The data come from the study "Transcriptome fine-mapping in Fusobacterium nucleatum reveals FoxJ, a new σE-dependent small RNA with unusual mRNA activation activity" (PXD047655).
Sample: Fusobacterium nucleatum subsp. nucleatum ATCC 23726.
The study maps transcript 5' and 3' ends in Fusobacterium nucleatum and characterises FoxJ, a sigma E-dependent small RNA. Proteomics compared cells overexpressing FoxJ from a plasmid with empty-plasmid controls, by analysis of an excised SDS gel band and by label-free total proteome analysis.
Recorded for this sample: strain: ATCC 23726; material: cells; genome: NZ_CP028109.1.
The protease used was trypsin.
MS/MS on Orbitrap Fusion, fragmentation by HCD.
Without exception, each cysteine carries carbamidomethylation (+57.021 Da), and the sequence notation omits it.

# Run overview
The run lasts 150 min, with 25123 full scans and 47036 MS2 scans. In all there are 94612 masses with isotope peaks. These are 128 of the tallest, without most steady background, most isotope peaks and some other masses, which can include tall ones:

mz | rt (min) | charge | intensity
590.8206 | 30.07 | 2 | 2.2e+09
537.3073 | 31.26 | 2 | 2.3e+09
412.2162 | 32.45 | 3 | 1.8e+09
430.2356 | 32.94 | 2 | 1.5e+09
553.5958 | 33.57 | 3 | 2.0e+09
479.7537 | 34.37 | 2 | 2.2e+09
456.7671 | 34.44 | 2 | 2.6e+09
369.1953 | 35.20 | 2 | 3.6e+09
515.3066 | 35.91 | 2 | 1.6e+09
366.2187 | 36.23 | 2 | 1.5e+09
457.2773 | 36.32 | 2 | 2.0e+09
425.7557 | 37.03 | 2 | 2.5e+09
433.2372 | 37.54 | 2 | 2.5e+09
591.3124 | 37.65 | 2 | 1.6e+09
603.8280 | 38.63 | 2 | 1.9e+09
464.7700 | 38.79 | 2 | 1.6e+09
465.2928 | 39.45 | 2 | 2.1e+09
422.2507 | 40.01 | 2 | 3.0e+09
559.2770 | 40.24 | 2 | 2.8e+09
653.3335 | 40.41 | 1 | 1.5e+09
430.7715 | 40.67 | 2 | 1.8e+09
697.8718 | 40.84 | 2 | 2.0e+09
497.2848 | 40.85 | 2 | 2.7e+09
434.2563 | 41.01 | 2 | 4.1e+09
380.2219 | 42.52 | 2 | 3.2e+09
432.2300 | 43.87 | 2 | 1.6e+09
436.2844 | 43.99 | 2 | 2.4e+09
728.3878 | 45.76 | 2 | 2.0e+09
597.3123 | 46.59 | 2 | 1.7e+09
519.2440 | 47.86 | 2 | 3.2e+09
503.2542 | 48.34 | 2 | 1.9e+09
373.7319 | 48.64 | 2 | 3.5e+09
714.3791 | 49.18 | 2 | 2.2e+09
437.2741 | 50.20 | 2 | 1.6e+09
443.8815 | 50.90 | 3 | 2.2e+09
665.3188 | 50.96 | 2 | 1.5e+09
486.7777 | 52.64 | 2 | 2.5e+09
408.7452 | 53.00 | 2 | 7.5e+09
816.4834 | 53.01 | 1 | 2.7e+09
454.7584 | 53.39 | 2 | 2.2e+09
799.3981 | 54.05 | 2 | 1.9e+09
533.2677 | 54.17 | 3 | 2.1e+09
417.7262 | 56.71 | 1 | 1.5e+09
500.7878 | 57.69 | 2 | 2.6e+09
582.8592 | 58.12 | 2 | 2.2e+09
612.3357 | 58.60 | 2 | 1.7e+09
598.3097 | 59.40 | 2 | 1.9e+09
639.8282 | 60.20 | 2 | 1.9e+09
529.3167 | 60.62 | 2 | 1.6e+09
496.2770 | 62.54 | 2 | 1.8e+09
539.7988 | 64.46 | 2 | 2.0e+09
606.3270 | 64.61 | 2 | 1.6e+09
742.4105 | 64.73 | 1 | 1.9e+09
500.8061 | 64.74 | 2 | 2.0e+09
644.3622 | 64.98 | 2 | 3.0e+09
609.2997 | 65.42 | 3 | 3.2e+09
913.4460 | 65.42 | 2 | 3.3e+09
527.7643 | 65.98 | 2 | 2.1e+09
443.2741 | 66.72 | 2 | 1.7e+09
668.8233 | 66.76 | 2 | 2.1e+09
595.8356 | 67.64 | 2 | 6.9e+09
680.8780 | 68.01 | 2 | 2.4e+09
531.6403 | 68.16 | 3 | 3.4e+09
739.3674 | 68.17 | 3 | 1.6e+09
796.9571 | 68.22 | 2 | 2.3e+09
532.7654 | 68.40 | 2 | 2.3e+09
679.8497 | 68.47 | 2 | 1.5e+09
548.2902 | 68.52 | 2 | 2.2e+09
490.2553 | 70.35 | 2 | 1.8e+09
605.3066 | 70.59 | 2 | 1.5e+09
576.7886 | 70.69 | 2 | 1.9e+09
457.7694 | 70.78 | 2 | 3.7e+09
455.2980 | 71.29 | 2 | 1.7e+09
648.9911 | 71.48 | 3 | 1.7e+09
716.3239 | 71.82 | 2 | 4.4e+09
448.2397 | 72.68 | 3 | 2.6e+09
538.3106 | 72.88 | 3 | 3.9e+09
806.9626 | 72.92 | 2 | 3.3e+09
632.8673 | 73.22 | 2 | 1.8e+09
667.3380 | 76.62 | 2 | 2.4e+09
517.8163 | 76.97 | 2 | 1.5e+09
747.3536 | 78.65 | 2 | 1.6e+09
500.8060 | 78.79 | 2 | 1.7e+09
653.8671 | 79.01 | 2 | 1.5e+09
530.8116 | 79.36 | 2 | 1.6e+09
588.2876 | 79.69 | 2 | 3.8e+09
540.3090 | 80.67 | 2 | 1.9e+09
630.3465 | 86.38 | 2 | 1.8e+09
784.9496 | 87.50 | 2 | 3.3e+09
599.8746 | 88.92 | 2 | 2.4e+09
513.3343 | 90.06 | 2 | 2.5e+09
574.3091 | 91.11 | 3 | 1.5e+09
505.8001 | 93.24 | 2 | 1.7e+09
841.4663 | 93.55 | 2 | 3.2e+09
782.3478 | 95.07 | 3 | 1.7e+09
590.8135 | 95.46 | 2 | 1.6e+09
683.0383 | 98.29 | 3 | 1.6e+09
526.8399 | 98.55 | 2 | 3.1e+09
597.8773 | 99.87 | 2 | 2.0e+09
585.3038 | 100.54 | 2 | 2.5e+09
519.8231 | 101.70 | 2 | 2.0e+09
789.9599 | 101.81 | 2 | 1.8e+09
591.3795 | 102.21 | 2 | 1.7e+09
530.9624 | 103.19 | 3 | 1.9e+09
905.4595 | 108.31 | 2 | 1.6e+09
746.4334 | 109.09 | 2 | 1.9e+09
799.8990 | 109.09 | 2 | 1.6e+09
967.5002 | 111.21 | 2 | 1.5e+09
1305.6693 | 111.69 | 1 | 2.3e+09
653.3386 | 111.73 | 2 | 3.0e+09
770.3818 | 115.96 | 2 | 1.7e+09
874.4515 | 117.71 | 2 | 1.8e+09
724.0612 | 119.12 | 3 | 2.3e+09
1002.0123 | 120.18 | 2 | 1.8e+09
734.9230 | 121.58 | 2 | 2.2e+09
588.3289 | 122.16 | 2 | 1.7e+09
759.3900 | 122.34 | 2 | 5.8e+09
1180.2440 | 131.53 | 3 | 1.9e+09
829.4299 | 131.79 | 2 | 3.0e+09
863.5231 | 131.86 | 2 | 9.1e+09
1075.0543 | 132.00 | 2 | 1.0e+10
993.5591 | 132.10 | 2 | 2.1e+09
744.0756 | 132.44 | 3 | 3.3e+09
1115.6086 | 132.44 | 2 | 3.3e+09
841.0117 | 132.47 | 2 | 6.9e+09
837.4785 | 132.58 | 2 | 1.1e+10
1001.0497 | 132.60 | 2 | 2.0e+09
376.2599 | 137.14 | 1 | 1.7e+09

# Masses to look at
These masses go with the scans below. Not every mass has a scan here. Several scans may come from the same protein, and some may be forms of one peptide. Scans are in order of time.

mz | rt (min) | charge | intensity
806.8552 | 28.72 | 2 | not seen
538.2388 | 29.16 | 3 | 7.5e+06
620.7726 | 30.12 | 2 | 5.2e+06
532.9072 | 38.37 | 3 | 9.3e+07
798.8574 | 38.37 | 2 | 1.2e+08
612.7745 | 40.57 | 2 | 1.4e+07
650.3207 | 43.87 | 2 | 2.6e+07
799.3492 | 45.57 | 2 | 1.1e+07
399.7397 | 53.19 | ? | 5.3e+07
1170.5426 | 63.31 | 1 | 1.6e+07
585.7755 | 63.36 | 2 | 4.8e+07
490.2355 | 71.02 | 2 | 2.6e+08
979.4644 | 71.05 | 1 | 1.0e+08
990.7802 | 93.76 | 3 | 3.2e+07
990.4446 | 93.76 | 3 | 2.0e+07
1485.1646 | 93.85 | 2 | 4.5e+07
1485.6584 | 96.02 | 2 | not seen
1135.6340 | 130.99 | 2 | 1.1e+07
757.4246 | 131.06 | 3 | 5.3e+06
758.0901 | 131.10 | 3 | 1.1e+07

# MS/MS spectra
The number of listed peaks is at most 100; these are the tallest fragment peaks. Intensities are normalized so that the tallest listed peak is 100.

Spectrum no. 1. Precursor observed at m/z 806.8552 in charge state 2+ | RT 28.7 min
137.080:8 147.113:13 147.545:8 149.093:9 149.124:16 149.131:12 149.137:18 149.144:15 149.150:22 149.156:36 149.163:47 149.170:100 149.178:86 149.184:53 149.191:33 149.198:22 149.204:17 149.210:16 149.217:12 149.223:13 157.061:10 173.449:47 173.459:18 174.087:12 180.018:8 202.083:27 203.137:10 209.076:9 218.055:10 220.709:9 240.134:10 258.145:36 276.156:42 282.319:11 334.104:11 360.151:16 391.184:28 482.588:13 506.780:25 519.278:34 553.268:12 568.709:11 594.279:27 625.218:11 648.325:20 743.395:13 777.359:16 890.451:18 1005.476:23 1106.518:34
Top hit: NSGTM[Oxidation]TDIEEKDEK 99%
Source protein: Autotransporter domain-containing protein (C7Y58_04335, A0ABM6TPN3)
Peak annotations: y1 (147.11), a2 (174.09), b2 (202.08), y2-H2O (258.15), y2 (276.16), b4 (360.15), y3 (391.18), y4 (519.28), y5 (648.33), y6 (777.36), y7 (890.45), y8 (1005.48), y9 (1106.52)

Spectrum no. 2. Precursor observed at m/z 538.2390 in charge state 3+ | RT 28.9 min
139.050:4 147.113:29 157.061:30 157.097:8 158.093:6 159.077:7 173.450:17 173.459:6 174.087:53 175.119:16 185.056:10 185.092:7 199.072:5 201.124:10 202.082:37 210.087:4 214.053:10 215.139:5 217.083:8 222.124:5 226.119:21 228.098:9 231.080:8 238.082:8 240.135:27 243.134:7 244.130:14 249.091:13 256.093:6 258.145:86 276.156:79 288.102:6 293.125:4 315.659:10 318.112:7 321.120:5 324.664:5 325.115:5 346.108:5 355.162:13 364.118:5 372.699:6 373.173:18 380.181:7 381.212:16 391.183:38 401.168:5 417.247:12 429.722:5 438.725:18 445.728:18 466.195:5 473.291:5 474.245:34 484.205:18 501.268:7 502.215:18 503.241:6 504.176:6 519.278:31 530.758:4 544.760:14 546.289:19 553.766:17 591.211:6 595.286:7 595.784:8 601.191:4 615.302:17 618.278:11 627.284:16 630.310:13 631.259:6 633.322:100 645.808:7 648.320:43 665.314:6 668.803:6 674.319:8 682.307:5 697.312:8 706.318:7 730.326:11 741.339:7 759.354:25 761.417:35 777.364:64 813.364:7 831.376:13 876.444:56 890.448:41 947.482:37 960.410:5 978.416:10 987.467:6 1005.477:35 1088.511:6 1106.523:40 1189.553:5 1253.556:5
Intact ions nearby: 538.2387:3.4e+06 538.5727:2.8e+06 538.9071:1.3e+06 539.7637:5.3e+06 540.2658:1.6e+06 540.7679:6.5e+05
The same neutral mass as scan 1, at another charge and at about the same time. Recurring here: scan 1's y2, y3, y4, y5, y6, y7, y8 and y9.
Top hit: NSGTM[Oxidation]TDIEEKDEK 99%
Source protein: Autotransporter domain-containing protein (C7Y58_04335, A0ABM6TPN3)
Peak annotations: y1 (147.11), int(GT) (159.08), a2 (174.09), b2-NH3 (185.06), int(TD-H2O) (199.07), b2 (202.08), int(IE-CO) (215.14), int(TD) (217.08), int(TM[Oxidation]-H2O) (231.08), int(IE) (243.13), int(KD) (244.13), int(TM[Oxidation]) (249.09), y2-H2O (258.15), y2 (276.16), y5-H2O 2+ (315.66), y5 2+ (324.66), int(M[Oxidation]TD-H2O) (346.11), int(M[Oxidation]TD) (364.12), y3-H2O (373.17), y6-H2O 2+ (380.18), y3 (391.18), y7 2+ (445.73), y4-H2O (501.27), int(EEKD) (502.22), y8 2+ (503.24), y4 (519.28), y9-H2O 2+ (544.76), y9 2+ (553.77), b6-NH3 (591.21), y10-CH4SO 2+ (595.29), y10-CH4SO 2+ isotope (595.78), y10-H2O 2+ (618.28), y10 2+ (627.28), y5-H2O (630.31), y5 (648.32), y11-H2O 2+ (668.80), y12-CH4SO 2+ (674.32), y12-H2O 2+ (697.31), y12 2+ (706.32), y6-H2O (759.35), y6 (777.36), y7 (890.45), y8-H2O (987.47), y8 (1005.48), y9-H2O (1088.51), y9 (1106.52), y10-CH4SO (1189.55), y10 (1253.56)

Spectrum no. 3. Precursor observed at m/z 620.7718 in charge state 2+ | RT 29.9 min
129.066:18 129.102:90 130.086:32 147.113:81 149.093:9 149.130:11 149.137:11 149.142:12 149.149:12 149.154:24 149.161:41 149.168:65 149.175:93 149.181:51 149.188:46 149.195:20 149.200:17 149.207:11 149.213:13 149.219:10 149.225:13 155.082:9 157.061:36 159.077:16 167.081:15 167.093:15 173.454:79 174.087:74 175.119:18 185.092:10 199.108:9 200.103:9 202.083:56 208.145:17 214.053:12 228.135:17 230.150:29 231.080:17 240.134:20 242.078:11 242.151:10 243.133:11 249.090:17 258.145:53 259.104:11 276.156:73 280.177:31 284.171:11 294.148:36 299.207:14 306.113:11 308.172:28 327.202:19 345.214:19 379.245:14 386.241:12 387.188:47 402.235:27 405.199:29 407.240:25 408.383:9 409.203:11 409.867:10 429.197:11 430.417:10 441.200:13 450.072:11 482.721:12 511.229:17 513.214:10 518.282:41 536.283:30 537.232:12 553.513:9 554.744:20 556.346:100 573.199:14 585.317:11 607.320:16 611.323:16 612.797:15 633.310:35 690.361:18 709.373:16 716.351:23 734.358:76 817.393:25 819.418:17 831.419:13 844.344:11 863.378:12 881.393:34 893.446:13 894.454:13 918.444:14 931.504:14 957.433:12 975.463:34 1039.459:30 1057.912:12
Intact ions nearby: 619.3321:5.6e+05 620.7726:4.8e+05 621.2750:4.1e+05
Against scan 2, the neutral mass is about 372.17 Da lighter. Shared peaks include scan 2's b2, y1 and y2. Moved by the same mass: scan 2's y6 to 405.20 (y3 here), y7 to 518.28 (y4 here), y8 to 633.31 (y5 here), y9 to 734.36 (y6 here), y10 to 881.39 (y7 here).
Top hit: NSGTM[Oxidation]TDIEEK 99%
Source protein: Autotransporter domain-containing protein (C7Y58_04335, A0ABM6TPN3)
Peak annotations: y1-H2O (129.10), y1-NH3 (130.09), y1 (147.11), a2 (174.09), b2 (202.08), b3-NH3 (242.08), y2-H2O (258.15), b3 (259.10), y2 (276.16), int(GTM[Oxidation]) (306.11), y3-H2O (387.19), y3 (405.20), y7-CH4SO 2+ (409.20), y7 2+ (441.20), y8-H2O 2+ (482.72), y9-H2O 2+ (511.23), y4 (518.28), y10-H2O 2+ (554.74), y5 (633.31), y6-H2O (716.35), y6 (734.36), y7-CH4SO (817.39), y7-H2O (863.38), y7 (881.39), y8-CH4SO (918.44), y9-CH4SO (975.46), y9 (1039.46)

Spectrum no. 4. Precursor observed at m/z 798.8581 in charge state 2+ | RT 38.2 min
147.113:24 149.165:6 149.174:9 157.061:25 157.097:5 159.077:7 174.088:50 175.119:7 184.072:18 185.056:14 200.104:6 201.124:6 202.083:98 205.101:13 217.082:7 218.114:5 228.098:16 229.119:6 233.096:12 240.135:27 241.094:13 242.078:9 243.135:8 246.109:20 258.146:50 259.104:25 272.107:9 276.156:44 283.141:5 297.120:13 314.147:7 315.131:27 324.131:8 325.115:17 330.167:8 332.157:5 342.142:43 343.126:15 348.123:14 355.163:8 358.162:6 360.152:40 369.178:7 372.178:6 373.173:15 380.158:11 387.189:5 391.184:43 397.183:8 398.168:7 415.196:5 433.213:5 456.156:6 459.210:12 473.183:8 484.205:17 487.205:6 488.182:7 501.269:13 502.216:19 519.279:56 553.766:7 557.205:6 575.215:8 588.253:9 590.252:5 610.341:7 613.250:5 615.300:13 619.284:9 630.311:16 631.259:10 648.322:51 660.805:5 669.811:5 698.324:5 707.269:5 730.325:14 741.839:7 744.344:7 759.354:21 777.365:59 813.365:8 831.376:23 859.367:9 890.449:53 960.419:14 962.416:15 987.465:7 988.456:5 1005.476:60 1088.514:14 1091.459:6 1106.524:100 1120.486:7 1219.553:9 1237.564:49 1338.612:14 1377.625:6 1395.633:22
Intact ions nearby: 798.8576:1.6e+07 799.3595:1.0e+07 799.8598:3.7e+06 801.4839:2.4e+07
Relative to scan 2, this peptide measures about 15.99 Da lighter. The peaks in common include that scan's y3, y4, y5, y6, y7, y8, y9 and y9 2+. Shifted by that mass, divided by the ion's charge: that scan's y10 to 1237.56, y10 2+ to 619.28, y12 2+ to 698.32.
Top hit: NSGTMTDIEEKDEK 99%
Source protein: Autotransporter domain-containing protein (C7Y58_04335, A0ABM6TPN3)
Peak annotations: y1 (147.11), int(GT) (159.08), a2 (174.09), b2-H2O (184.07), b2-NH3 (185.06), int(DI-CO) (201.12), b2 (202.08), int(TM-CO) (205.10), int(TD) (217.08), int(SGT-H2O) (228.10), int(DI) (229.12), int(TM) (233.10), b3-H2O (241.09), b3-NH3 (242.08), int(IE) (243.14), int(SGT) (246.11), y2-H2O (258.15), b3 (259.10), y2 (276.16), int(TDI) (330.17), a4 (332.16), b4-H2O (342.14), b4-NH3 (343.13), int(MTD) (348.12), int(DIE) (358.16), b4 (360.15), int(EEK-H2O) (369.18), int(IEE) (372.18), y3-H2O (373.17), int(EEK) (387.19), y3 (391.18), int(TDIE) (459.21), b5-H2O (473.18), int(DIEE) (487.21), y4-H2O (501.27), int(EEKD) (502.22), y4 (519.28), y9 2+ (553.77), b6-NH3 (575.22), y10 2+ (619.28), y5-H2O (630.31), y5 (648.32), y11-H2O 2+ (660.81), y11 2+ (669.81), y12 2+ (698.32), b7 (707.27), y13 2+ (741.84), y6-H2O (759.35), y6 (777.37), y7 (890.45), y8-H2O (987.47), y8-NH3 (988.46), y8 (1005.48), y9-H2O (1088.51), y9 (1106.52), y10-H2O (1219.55), y10 (1237.56), y11 (1338.61), y12-H2O (1377.63), y12 (1395.63)

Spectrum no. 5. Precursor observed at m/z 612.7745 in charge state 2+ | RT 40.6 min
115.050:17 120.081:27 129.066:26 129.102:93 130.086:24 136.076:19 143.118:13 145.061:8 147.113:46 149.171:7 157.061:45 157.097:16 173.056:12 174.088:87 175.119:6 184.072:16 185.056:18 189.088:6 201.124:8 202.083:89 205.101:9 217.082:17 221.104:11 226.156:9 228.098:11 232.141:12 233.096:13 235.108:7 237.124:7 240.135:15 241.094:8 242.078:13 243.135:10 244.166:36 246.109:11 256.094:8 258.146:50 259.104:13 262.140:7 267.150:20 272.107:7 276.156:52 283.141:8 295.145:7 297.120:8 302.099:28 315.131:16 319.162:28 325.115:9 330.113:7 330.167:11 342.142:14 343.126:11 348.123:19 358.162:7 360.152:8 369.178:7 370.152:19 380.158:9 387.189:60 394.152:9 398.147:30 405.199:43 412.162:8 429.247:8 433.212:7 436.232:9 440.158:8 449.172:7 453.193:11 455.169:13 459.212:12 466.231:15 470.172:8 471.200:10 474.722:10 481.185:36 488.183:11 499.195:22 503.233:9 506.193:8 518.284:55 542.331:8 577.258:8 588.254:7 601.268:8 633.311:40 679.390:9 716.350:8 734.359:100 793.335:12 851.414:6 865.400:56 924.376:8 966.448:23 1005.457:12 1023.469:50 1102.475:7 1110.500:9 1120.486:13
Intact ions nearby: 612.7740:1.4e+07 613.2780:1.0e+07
Compared with scan 3, this peptide measures about 15.99 Da lighter. Shared peaks include scan 3's b2, b3, y1, y2, y3, y4, y5 and y6. Shifted by that mass: that scan's y7 to 865.40, y9 to 1023.47.
Top hit: NSGTMTDIEEK 99%
Source protein: Autotransporter domain-containing protein (C7Y58_04335, A0ABM6TPN3)
Peak annotations: y1-H2O (129.10), y1-NH3 (130.09), int(SG) (145.06), y1 (147.11), a2 (174.09), b2-H2O (184.07), b2-NH3 (185.06), int(TD-CO) (189.09), b2 (202.08), int(TM-CO) (205.10), int(TD) (217.08), int(SGT-H2O) (228.10), int(TM) (233.10), b3-H2O (241.09), b3-NH3 (242.08), int(IE) (243.14), int(SGT) (246.11), y2-H2O (258.15), b3 (259.10), y2 (276.16), int(MTD-H2O) (330.11), int(TDI) (330.17), b4-H2O (342.14), b4-NH3 (343.13), int(MTD) (348.12), int(DIE) (358.16), b4 (360.15), y3-H2O (387.19), y3 (405.20), int(TMTD) (449.17), int(TDIE) (459.21), y8-H2O 2+ (474.72), y9-H2O 2+ (503.23), y4 (518.28), y5 (633.31), y6-H2O (716.35), y6 (734.36), y7 (865.40), y8 (966.45), y9-H2O (1005.46), y9 (1023.47), y10 (1110.50)
Further peaks fit a co-eluting peptide: DGEIQHLGQPK (2+, m/z 611.32): b2 (173.06), y2 (244.17), b3 (302.10), y4 (429.25), y5 (542.33), y6 (679.39)

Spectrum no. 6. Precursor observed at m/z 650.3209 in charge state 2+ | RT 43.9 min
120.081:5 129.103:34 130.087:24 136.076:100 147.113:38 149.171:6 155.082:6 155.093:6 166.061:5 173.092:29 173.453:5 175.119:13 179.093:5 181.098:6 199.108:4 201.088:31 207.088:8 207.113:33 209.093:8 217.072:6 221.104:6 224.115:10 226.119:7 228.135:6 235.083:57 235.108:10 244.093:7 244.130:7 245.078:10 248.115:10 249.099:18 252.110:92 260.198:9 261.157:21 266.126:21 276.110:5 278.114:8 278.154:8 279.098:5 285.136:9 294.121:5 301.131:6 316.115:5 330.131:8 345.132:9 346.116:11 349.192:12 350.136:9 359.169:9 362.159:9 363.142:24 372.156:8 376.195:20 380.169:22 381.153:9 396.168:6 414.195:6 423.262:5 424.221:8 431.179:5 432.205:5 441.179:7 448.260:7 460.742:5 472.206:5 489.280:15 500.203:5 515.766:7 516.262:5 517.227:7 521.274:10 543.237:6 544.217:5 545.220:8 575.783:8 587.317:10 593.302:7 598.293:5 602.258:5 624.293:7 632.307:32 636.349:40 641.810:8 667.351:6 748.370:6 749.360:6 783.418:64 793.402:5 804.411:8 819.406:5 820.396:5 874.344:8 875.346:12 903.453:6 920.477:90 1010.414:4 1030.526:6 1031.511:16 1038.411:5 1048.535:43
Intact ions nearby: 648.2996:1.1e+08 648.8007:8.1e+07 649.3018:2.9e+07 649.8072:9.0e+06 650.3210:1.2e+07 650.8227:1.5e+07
Top hit: NHQHFFIGGSR 99%
Source protein: Autotransporter domain-containing protein (C7Y58_04335, A0ABM6TPN3)
Peak annotations: imm F (120.08), y1 (175.12), a2 (224.12), int(IGG) (228.14), b2-NH3 (235.08), b2 (252.11), int(HQ) (266.13), int(HF) (285.14), y4-NH3 (359.17), b3-H2O (362.16), b3-NH3 (363.14), y4 (376.20), b3 (380.17), int(HFF) (432.21), y8 2+ (460.74), y5 (489.28), b4-NH3 (500.20), y9-H2O 2+ (515.77), y9-NH3 2+ (516.26), b4 (517.23), y10 2+ (593.30), y6 (636.35), p-NH3 2+ (641.81), y7 (783.42), y8-NH3 (903.45), y8 (920.48), y9-H2O (1030.53), y9-NH3 (1031.51), y9 (1048.54)

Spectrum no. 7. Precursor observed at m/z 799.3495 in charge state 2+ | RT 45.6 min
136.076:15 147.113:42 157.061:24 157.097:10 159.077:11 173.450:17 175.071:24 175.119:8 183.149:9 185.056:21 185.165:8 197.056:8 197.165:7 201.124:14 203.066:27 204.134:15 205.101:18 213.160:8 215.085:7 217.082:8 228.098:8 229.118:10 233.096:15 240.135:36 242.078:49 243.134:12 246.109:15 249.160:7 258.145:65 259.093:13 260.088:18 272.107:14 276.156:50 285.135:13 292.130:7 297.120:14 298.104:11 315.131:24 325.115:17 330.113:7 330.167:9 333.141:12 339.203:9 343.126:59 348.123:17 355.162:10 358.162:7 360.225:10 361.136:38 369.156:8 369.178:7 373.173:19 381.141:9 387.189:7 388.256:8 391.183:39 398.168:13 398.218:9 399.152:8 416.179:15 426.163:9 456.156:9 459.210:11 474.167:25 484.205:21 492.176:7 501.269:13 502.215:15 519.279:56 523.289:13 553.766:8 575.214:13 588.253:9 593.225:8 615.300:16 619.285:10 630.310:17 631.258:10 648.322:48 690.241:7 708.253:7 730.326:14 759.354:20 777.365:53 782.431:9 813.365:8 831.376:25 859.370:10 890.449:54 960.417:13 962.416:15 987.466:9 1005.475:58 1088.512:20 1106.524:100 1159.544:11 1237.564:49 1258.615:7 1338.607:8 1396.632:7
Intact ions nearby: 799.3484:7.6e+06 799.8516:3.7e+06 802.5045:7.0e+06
Compared with scan 4, the neutral mass is about 0.98 Da heavier. Shared peaks include scan 4's y6, y7, y8, y9, y9 2+, y10, y10 2+ and y11. Shifted by that mass: that scan's b2 to 203.07, b3 to 260.09, b4 to 361.14, b7 to 708.25.
Top hit: N[Deamidated]SGTMTDIEEKDEK 99%
Source protein: Autotransporter domain-containing protein (C7Y58_04335, A0ABM6TPN3)
Peak annotations: y1 (147.11), int(GT) (159.08), a2 (175.07), b2-H2O (185.06), int(DI-CO) (201.12), b2 (203.07), int(TM-CO) (205.10), int(TM-H2O) (215.09), int(TD) (217.08), int(SGT-H2O) (228.10), int(DI) (229.12), int(TM) (233.10), b3-H2O (242.08), int(IE) (243.13), int(SGT) (246.11), y2-H2O (258.15), int(EE) (259.09), b3 (260.09), y2 (276.16), int(MTD-H2O) (330.11), int(TDI) (330.17), a4 (333.14), b4-H2O (343.13), int(MTD) (348.12), int(DIE) (358.16), b4 (361.14), int(EEK-H2O) (369.18), y3-H2O (373.17), int(EEK) (387.19), y3 (391.18), int(TDIE) (459.21), b5-H2O (474.17), b5 (492.18), y4-H2O (501.27), int(EEKD) (502.22), y4 (519.28), y9 2+ (553.77), b6-H2O (575.21), b6 (593.23), y10 2+ (619.29), y5-H2O (630.31), y5 (648.32), b7-H2O (690.24), b7 (708.25), y6-H2O (759.35), y6 (777.37), y7 (890.45), y8-H2O (987.47), y8 (1005.48), y9-H2O (1088.51), y9 (1106.52), y10 (1237.56), y11 (1338.61)

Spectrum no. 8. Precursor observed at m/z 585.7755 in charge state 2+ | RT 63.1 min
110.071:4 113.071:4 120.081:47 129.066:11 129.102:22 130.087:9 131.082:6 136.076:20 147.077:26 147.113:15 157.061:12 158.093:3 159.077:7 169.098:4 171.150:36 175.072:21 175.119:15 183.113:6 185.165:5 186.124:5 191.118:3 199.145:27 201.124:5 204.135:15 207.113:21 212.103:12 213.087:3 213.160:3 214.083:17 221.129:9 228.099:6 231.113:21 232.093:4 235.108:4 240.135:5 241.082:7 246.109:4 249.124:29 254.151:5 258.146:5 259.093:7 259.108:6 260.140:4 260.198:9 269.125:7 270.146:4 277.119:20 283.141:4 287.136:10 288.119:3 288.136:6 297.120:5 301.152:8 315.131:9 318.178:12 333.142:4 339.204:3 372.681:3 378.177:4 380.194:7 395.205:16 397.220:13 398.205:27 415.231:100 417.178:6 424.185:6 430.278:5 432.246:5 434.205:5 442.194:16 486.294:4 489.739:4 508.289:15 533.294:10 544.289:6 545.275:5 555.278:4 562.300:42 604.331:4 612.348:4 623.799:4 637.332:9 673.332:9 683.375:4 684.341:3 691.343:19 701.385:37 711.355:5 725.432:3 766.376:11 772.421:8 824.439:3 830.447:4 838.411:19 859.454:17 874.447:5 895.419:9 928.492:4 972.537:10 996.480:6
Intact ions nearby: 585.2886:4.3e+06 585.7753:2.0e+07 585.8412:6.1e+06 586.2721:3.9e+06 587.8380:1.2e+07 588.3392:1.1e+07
Top hit: SSGTFEFPNGK 99%
Source protein: Autotransporter domain-containing protein (C7Y58_04335, A0ABM6TPN3)
Peak annotations: imm F (120.08), y1-H2O (129.10), y1-NH3 (130.09), a2 (147.08), y1 (147.11), b2-H2O (157.06), b2 (175.07), y2-H2O (186.12), y2 (204.14), b3-H2O (214.08), int(SGT-H2O) (228.10), b3 (232.09), int(SGT) (246.11), int(PNG) (269.13), y3-NH3 (301.15), b4-H2O (315.13), y3 (318.18), b4 (333.14), y4-H2O (397.22), y4-NH3 (398.21), y4 (415.23), int(FEF) (424.19), y9-H2O 2+ (489.74), y5-NH3 (545.28), y5 (562.30), y6-H2O (673.33), y6 (691.34), y7 (838.41), y9 (996.48)

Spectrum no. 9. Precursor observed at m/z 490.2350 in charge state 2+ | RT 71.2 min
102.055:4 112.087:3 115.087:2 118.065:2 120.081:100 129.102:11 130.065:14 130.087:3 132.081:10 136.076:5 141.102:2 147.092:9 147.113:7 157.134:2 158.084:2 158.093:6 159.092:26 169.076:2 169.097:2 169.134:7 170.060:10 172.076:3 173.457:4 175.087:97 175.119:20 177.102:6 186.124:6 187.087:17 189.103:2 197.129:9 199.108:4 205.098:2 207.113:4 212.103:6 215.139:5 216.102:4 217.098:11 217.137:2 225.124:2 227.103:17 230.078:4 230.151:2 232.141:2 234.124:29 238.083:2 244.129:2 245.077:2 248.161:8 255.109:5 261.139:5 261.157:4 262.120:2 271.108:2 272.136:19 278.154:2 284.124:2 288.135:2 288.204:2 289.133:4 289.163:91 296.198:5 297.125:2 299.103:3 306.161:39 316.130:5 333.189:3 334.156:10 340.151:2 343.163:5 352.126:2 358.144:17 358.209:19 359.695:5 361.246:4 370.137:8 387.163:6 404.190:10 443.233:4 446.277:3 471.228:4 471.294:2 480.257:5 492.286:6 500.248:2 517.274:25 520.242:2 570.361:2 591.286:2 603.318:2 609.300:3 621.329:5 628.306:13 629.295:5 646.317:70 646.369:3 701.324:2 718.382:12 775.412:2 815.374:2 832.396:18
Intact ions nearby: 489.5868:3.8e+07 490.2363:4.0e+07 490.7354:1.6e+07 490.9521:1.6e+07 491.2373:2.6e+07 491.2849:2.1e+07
Top hit: FWEIDNR 99%
Source protein: Autotransporter domain-containing protein (C7Y58_04335, A0ABM6TPN3)
Peak annotations: imm E (102.06), imm R-NH3 (112.09), imm F (120.08), y1-NH3 (158.09), imm W (159.09), y1 (175.12), int(DN) (230.08), y2-NH3 (272.14), int(WE-CO) (288.14), y2 (289.16), a2 (306.16), int(WE) (316.13), b2 (334.16), int(IDN) (343.16), y3-NH3 (387.16), y3 (404.19), y4-NH3 (500.25), y4 (517.27), y5-H2O (628.31), y5-NH3 (629.30), y5 (646.32), y6-NH3 (815.37), y6 (832.40)

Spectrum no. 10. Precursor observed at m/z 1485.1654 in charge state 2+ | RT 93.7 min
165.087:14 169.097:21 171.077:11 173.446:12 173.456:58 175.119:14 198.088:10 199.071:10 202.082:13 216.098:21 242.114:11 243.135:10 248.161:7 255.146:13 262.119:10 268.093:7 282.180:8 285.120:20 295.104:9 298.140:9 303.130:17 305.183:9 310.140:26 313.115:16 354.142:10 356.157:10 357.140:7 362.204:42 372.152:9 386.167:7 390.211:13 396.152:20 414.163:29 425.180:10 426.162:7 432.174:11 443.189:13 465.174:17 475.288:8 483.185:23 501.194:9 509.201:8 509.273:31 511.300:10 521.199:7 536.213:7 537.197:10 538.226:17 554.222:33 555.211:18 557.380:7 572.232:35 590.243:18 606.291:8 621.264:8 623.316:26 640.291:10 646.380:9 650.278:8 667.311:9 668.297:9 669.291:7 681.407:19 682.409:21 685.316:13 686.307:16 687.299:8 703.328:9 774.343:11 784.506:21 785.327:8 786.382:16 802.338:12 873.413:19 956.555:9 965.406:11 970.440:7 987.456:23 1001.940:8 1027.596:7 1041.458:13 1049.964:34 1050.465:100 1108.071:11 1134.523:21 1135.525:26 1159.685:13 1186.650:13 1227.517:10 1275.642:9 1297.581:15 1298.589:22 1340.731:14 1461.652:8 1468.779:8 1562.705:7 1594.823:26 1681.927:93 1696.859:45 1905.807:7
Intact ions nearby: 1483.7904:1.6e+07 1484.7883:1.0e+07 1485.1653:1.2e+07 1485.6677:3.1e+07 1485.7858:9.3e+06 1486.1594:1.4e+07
Top hit: ESNTSALPAPPDGGNTYYFNSYNFGGTK 99%
Source protein: Autotransporter domain-containing protein (C7Y58_04335, A0ABM6TPN3)
Peak annotations: int(GGT-H2O) (198.09), b2-H2O (199.07), int(GGT) (216.10), y2 (248.16), int(FGG) (262.12), int(ALP) (282.18), a3 (303.13), y3 (305.18), int(PPD) (310.14), b3-H2O (313.12), y4 (362.20), b4-H2O (414.16), int(YFN) (425.18), b4 (432.17), b5-H2O (501.19), y5 (509.27), int(PPDGGN) (538.23), b6-H2O (572.23), b6 (590.24), y6-NH3 (606.29), y6 (623.32), b7-H2O (685.32), b7-NH3 (686.31), b7 (703.33), y7 (786.38), y8 (873.41), y9 (987.46), y19-NH3 2+ (1041.46), y19 2+ (1049.96), y10 (1134.52), y10 isotope (1135.53), y11 (1297.58), y11 isotope (1298.59)

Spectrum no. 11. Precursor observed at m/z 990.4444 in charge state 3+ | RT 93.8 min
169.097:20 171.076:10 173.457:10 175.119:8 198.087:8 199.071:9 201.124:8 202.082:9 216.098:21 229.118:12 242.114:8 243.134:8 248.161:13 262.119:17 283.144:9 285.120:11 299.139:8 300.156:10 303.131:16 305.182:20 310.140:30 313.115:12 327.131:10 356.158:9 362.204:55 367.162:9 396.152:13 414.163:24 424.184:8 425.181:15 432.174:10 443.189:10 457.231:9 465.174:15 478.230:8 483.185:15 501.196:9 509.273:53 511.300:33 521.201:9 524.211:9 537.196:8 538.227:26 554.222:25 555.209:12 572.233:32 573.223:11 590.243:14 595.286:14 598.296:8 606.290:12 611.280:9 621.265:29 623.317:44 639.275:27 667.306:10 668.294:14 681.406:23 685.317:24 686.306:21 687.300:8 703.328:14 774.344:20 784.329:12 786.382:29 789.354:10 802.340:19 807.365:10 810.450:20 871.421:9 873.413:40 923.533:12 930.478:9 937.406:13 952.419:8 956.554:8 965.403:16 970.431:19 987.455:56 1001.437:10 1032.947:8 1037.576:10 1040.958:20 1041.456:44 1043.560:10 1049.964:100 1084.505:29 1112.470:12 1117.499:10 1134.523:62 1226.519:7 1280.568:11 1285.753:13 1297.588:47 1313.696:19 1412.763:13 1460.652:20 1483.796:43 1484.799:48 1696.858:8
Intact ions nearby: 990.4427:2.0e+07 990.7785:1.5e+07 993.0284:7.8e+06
Same neutral mass as scan 10, in a different charge state and at about the same time. Recurring here: scan 10's y5, y6, y7, y8, y9, y10, y11 and y19 2+.
Top hit: ESNTSALPAPPDGGNTYYFNSYNFGGTK 99%
Source protein: Autotransporter domain-containing protein (C7Y58_04335, A0ABM6TPN3)
Peak annotations: int(PA) (169.10), int(NT-H2O) (198.09), b2-H2O (199.07), int(SN) (202.08), int(NT) (216.10), y2 (248.16), int(FN) (262.12), a3 (303.13), y3 (305.18), int(PPD) (310.14), b3-H2O (313.12), int(PDGG) (327.13), y4 (362.20), int(PPDG) (367.16), b4-H2O (414.16), int(PPDGG) (424.18), int(YFN) (425.18), b4 (432.17), int(PAPPD) (478.23), b5-H2O (501.20), y5 (509.27), int(PPDGGN) (538.23), b6-H2O (572.23), b6 (590.24), y6-NH3 (606.29), y6 (623.32), b7-H2O (685.32), b7-NH3 (686.31), b7 (703.33), y7 (786.38), b9 (871.42), y8 (873.41), y9-NH3 (970.43), y9 (987.46), y18 2+ (1001.44), y19-H2O 2+ (1040.96), y19-NH3 2+ (1041.46), y19 2+ (1049.96), y10-NH3 (1117.50), y10 (1134.52), y11-NH3 (1280.57), y11 (1297.59), y12 (1460.65)

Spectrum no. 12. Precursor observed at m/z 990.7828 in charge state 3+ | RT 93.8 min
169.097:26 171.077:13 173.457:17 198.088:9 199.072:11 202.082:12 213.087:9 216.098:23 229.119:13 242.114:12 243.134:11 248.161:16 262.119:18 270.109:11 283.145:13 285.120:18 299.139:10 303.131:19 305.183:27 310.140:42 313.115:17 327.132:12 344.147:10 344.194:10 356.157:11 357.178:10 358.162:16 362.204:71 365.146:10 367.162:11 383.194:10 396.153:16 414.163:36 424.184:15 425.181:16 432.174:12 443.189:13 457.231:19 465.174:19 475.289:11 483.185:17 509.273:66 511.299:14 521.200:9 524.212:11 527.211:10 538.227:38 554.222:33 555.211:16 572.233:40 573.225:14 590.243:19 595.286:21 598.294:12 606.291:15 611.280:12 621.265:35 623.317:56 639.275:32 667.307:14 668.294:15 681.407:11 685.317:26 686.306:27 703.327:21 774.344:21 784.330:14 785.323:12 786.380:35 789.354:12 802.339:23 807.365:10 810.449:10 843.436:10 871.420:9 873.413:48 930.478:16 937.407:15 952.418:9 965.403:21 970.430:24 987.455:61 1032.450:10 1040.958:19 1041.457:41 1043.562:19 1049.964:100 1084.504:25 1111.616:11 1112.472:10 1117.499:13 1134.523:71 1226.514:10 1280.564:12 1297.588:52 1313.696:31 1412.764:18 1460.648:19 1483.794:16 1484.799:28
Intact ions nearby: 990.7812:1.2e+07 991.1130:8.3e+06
Top hit: ESNTSALPAPPDGGNTYYFNSYNFGGTK isolated at M+1 99%
Source protein: Autotransporter domain-containing protein (C7Y58_04335, A0ABM6TPN3)
Peak annotations: int(PA) (169.10), int(NT-H2O) (198.09), b2-H2O (199.07), int(SN) (202.08), int(PD) (213.09), int(NT) (216.10), y2 (248.16), int(FN) (262.12), int(PDG) (270.11), int(YY-CO) (299.14), a3 (303.13), y3 (305.18), int(PPD) (310.14), b3-H2O (313.12), int(YY) (327.13), y4-H2O (344.19), y4 (362.20), int(NSY) (365.15), int(PPDG) (367.16), b4-H2O (414.16), int(PPDGG) (424.18), int(YFN) (425.18), b4 (432.17), y5 (509.27), int(PPDGGN) (538.23), b6-H2O (572.23), b6 (590.24), y6-NH3 (606.29), y6 (623.32), b7-H2O (685.32), b7-NH3 (686.31), b7 (703.33), y7 (786.38), b9 (871.42), y8 (873.41), y9-NH3 (970.43), y9 (987.46), y19-H2O 2+ (1040.96), y19-NH3 2+ (1041.46), y19 2+ (1049.96), y10-NH3 (1117.50), y10 (1134.52), y11-NH3 (1280.56), y11 (1297.59), y12 (1460.65)

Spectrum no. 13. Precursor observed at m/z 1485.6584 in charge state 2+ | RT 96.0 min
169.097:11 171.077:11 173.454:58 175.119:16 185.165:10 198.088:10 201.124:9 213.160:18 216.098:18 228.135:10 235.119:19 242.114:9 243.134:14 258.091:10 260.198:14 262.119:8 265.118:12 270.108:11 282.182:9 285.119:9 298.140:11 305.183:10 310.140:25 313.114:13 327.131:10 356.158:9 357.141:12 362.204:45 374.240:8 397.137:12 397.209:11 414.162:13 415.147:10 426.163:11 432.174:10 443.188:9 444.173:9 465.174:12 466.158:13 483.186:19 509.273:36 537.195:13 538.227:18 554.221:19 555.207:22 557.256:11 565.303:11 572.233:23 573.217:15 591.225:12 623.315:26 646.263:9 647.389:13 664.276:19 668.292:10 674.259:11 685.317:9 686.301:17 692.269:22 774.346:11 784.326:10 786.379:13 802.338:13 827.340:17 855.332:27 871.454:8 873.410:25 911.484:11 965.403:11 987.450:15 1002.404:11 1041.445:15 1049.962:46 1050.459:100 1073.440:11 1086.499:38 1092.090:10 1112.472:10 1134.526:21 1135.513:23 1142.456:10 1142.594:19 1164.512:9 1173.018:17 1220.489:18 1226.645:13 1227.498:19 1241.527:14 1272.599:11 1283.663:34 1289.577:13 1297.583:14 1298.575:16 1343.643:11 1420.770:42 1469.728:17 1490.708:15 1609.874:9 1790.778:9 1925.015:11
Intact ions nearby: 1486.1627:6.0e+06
Relative to scan 10, this peptide measures about 0.99 Da heavier. The peaks in common include scan 10's y4, y5, y6, y7, y8, y9, y10 and y11. Shifted by that mass, divided by the ion's charge: scan 10's y19 2+ to 1050.46.
Top hit: ESNTSALPAPPDGGN[Deamidated]TYYFNSYNFGGTK 75%
Source protein: Autotransporter domain-containing protein (C7Y58_04335, A0ABM6TPN3), if the peptide is right
Peak annotations: int(GGT-H2O) (198.09), int(GGT) (216.10), int(FGG) (262.12), int(PDG) (270.11), int(ALP) (282.18), y3 (305.18), int(PPD) (310.14), b3-H2O (313.11), int(PDGG) (327.13), y4 (362.20), b4-H2O (414.16), b4-NH3 (415.15), b4 (432.17), y5 (509.27), b6-H2O (572.23), b6-NH3 (573.22), y6 (623.32), b7-H2O (685.32), b7-NH3 (686.30), y7 (786.38), y8 (873.41), y9 (987.45), y19-H2O 2+ (1041.45), y19 2+ (1050.46), y10 (1134.53), y11 (1297.58), y11 isotope (1298.58), y16 (1790.78)

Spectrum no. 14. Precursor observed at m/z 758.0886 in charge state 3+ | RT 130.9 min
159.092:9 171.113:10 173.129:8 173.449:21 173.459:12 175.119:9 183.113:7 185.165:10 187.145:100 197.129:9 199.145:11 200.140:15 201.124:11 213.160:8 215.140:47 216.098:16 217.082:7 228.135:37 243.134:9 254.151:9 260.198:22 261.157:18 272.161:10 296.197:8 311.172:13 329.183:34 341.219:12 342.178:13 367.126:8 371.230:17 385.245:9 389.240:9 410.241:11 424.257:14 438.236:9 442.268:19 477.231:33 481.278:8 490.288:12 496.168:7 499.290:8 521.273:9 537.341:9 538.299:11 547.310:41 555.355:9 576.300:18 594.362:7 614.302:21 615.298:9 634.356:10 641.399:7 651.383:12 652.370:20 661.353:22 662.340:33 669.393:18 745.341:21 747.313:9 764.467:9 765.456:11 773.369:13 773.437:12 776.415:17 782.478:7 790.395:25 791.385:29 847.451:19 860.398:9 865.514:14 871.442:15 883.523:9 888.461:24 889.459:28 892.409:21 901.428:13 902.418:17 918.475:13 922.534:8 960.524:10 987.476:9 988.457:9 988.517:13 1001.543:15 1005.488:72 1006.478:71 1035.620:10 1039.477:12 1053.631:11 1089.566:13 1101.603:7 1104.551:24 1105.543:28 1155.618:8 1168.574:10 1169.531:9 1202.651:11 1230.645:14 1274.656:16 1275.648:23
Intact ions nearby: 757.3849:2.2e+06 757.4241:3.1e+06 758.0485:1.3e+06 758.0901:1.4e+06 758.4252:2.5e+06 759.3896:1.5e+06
Top hit: TLNLGGILTLGLVSQEN[Deamidated]GTELK isolated at M+1 75% or TLNLGGILTLGLVSQENGTELK isolated at M+2 10%
Deamidation and a 13C precursor both add about 1 Da.
Source protein: Autotransporter domain-containing protein (C7Y58_04335, A0ABM6TPN3)
Peak annotations (first sequence): int(LG) (171.11), int(LV-CO) (185.17), a2 (187.15), b2-H2O (197.13), int(LN-CO) (200.14), int(LV) (213.16), b2 (215.14), int(SQ) (216.10), int(LN) (228.14), int(EL) (243.13), int(TLG-H2O) (254.15), y2 (260.20), int(TLG) (272.16), b3-H2O (311.17), b3 (329.18), int(LNL) (341.22), int(NLGG) (342.18), y3-H2O (371.23), int(GILT) (385.25), y3 (389.24), b4-H2O (424.26), b4 (442.27), b5-H2O (481.28), y4 (490.29), b5 (499.29), b6-H2O (538.30), y5 (547.31), a7 (641.40), b7-H2O (651.38), b7-NH3 (652.37), y6 (662.34), b7 (669.39), b8-H2O (764.47), b8-NH3 (765.46), y7-H2O (773.37), b8 (782.48), y7 (791.39), b9-H2O (865.51), b9 (883.52), y8-H2O (901.43), y8-NH3 (902.42), y9-H2O (988.46), y9 (1006.48), b11-H2O (1035.62), b11 (1053.63), y10 (1105.54), y12 (1275.65)

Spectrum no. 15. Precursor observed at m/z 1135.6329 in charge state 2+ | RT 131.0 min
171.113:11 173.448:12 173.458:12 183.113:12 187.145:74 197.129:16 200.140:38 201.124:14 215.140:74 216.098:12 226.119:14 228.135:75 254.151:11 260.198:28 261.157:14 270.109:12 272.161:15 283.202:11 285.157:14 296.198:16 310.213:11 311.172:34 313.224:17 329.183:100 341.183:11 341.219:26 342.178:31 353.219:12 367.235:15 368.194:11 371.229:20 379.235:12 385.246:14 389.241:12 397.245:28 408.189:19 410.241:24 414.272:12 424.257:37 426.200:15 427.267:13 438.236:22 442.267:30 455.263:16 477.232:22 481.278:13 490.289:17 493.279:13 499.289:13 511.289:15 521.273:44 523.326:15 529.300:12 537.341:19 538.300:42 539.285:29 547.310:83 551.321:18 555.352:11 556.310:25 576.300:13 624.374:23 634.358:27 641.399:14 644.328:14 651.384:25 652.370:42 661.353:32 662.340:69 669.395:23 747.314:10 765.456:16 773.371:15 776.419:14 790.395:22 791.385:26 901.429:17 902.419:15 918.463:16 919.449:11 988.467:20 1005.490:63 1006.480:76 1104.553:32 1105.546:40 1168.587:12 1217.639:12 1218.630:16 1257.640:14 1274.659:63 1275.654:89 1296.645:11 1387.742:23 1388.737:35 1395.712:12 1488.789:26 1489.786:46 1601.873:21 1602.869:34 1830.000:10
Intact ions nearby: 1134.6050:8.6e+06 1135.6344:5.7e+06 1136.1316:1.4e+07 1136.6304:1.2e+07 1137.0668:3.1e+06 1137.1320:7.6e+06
Top hit: TLNLGGILTLGLVSQENGTELK 99%
Source protein: Autotransporter domain-containing protein (C7Y58_04335, A0ABM6TPN3)
Peak annotations: int(LG) (171.11), a2 (187.15), b2-H2O (197.13), int(LN-CO) (200.14), b2 (215.14), int(SQ) (216.10), int(LN) (228.14), int(TLG-H2O) (254.15), y2 (260.20), int(TLG) (272.16), int(NLG) (285.16), b3-H2O (311.17), b3 (329.18), int(LNL) (341.22), int(NLGG) (342.18), y3-H2O (371.23), int(GILT) (385.25), y3 (389.24), a4 (414.27), b4-H2O (424.26), b4 (442.27), b5-H2O (481.28), y4 (490.29), b5 (499.29), y5-H2O (529.30), b6-H2O (538.30), b6-NH3 (539.29), y5 (547.31), b6 (556.31), a7 (641.40), y6-NH3 (644.33), b7-H2O (651.38), b7-NH3 (652.37), y6 (661.35), b7 (669.40), b8-NH3 (765.46), y7-NH3 (773.37), y7 (790.40), y8-NH3 (901.43), y8 (918.46), y9-NH3 (988.47), y9 (1005.49), y10 (1104.55), y11 (1217.64), y12-NH3 (1257.64), y12 (1274.66), y12 isotope (1275.65), y13 (1387.74), y13 isotope (1388.74), y14 (1488.79), y14 isotope (1489.79), y15 (1601.87), y15 isotope (1602.87)

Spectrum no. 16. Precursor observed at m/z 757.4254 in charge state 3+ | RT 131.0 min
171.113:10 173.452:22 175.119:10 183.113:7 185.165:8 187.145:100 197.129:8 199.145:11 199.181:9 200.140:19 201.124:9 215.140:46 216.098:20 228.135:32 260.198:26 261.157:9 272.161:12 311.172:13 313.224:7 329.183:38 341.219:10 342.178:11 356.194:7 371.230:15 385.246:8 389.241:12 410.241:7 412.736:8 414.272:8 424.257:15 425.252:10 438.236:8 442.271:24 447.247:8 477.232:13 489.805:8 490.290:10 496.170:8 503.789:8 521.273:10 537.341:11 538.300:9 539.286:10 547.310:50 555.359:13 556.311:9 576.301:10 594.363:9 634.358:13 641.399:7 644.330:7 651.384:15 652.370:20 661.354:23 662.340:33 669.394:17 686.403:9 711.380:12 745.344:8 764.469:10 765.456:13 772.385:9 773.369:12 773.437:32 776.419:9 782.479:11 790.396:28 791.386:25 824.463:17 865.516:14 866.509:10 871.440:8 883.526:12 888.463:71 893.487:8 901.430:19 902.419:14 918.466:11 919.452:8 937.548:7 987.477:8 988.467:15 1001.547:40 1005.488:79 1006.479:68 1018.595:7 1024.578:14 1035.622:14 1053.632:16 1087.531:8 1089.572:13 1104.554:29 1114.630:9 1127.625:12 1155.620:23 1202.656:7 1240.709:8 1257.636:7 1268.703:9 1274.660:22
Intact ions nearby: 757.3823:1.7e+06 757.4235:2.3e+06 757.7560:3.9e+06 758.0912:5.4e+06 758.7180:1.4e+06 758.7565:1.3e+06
Same neutral mass as scan 15, in a different charge state and at about the same time. Recurring here: scan 15's y3, y4, y5, y6, y7, y9, y10 and y12.
Top hit: TLNLGGILTLGLVSQENGTELK 99%
Source protein: Autotransporter domain-containing protein (C7Y58_04335, A0ABM6TPN3)
Peak annotations: int(LG) (171.11), a2 (187.15), b2-H2O (197.13), int(LN-CO) (200.14), b2 (215.14), int(SQ) (216.10), int(LN) (228.14), y2 (260.20), int(TLG) (272.16), b3-H2O (311.17), b3 (329.18), int(LNL) (341.22), int(NLGG) (342.18), y3-H2O (371.23), int(GILT) (385.25), y3 (389.24), a4 (414.27), b4-H2O (424.26), b4 (442.27), y4 (490.29), b6-H2O (538.30), b6-NH3 (539.29), y5 (547.31), b6 (556.31), a7 (641.40), y6-NH3 (644.33), b7-H2O (651.38), b7-NH3 (652.37), y6 (661.35), b7 (669.39), b8-H2O (764.47), b8-NH3 (765.46), y7-H2O (772.39), y7-NH3 (773.37), b8 (782.48), y7 (790.40), b9-H2O (865.52), b9-NH3 (866.51), b9 (883.53), y8-NH3 (901.43), y9-H2O (987.48), y9-NH3 (988.47), y9 (1005.49), b11-H2O (1035.62), b11 (1053.63), y10-NH3 (1087.53), y10 (1104.55), y12-NH3 (1257.64), y12 (1274.66)

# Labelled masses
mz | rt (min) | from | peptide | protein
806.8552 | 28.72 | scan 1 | NSGTM[Oxidation]TDIEEKDEK | Autotransporter domain-containing protein (A0ABM6TPN3)
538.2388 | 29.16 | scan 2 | NSGTM[Oxidation]TDIEEKDEK | Autotransporter domain-containing protein (A0ABM6TPN3)
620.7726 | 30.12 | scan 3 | NSGTM[Oxidation]TDIEEK | Autotransporter domain-containing protein (A0ABM6TPN3)
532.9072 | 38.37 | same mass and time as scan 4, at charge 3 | NSGTMTDIEEKDEK | Autotransporter domain-containing protein (A0ABM6TPN3)
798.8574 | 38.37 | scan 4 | NSGTMTDIEEKDEK | Autotransporter domain-containing protein (A0ABM6TPN3)
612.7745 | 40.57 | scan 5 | NSGTMTDIEEK | Autotransporter domain-containing protein (A0ABM6TPN3)
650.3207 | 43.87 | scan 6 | NHQHFFIGGSR | Autotransporter domain-containing protein (A0ABM6TPN3)
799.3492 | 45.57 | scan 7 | N[Deamidated]SGTMTDIEEKDEK | Autotransporter domain-containing protein (A0ABM6TPN3)
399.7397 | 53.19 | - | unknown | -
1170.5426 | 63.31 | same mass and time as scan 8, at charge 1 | SSGTFEFPNGK | Autotransporter domain-containing protein (A0ABM6TPN3)
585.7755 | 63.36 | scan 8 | SSGTFEFPNGK | Autotransporter domain-containing protein (A0ABM6TPN3)
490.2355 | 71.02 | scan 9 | FWEIDNR | Autotransporter domain-containing protein (A0ABM6TPN3)
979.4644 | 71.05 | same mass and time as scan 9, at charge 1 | FWEIDNR | Autotransporter domain-containing protein (A0ABM6TPN3)
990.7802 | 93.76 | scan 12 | ESNTSALPAPPDGGNTYYFNSYNFGGTK isolated at M+1 | Autotransporter domain-containing protein (A0ABM6TPN3)
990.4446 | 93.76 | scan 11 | ESNTSALPAPPDGGNTYYFNSYNFGGTK | Autotransporter domain-containing protein (A0ABM6TPN3)
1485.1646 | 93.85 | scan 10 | ESNTSALPAPPDGGNTYYFNSYNFGGTK | Autotransporter domain-containing protein (A0ABM6TPN3)
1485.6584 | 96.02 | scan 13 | ESNTSALPAPPDGGN[Deamidated]TYYFNSYNFGGTK (uncertain) | Autotransporter domain-containing protein (A0ABM6TPN3), if the peptide is right
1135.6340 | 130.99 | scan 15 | TLNLGGILTLGLVSQENGTELK | Autotransporter domain-containing protein (A0ABM6TPN3)
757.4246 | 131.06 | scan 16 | TLNLGGILTLGLVSQENGTELK | Autotransporter domain-containing protein (A0ABM6TPN3)
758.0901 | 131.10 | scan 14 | TLNLGGILTLGLVSQEN[Deamidated]GTELK isolated at M+1 (uncertain) | Autotransporter domain-containing protein (A0ABM6TPN3)

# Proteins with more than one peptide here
- Scans 1, 2, 3, 4, 5, 6, 7, 8, 9, 10, 11, 12, 14, 15 and 16: 7 peptides of Autotransporter domain-containing protein (C7Y58_04335, A0ABM6TPN3). These scans cover residues 318-345 and 360-424 of its 2105 residues. Scan 13 may belong here too.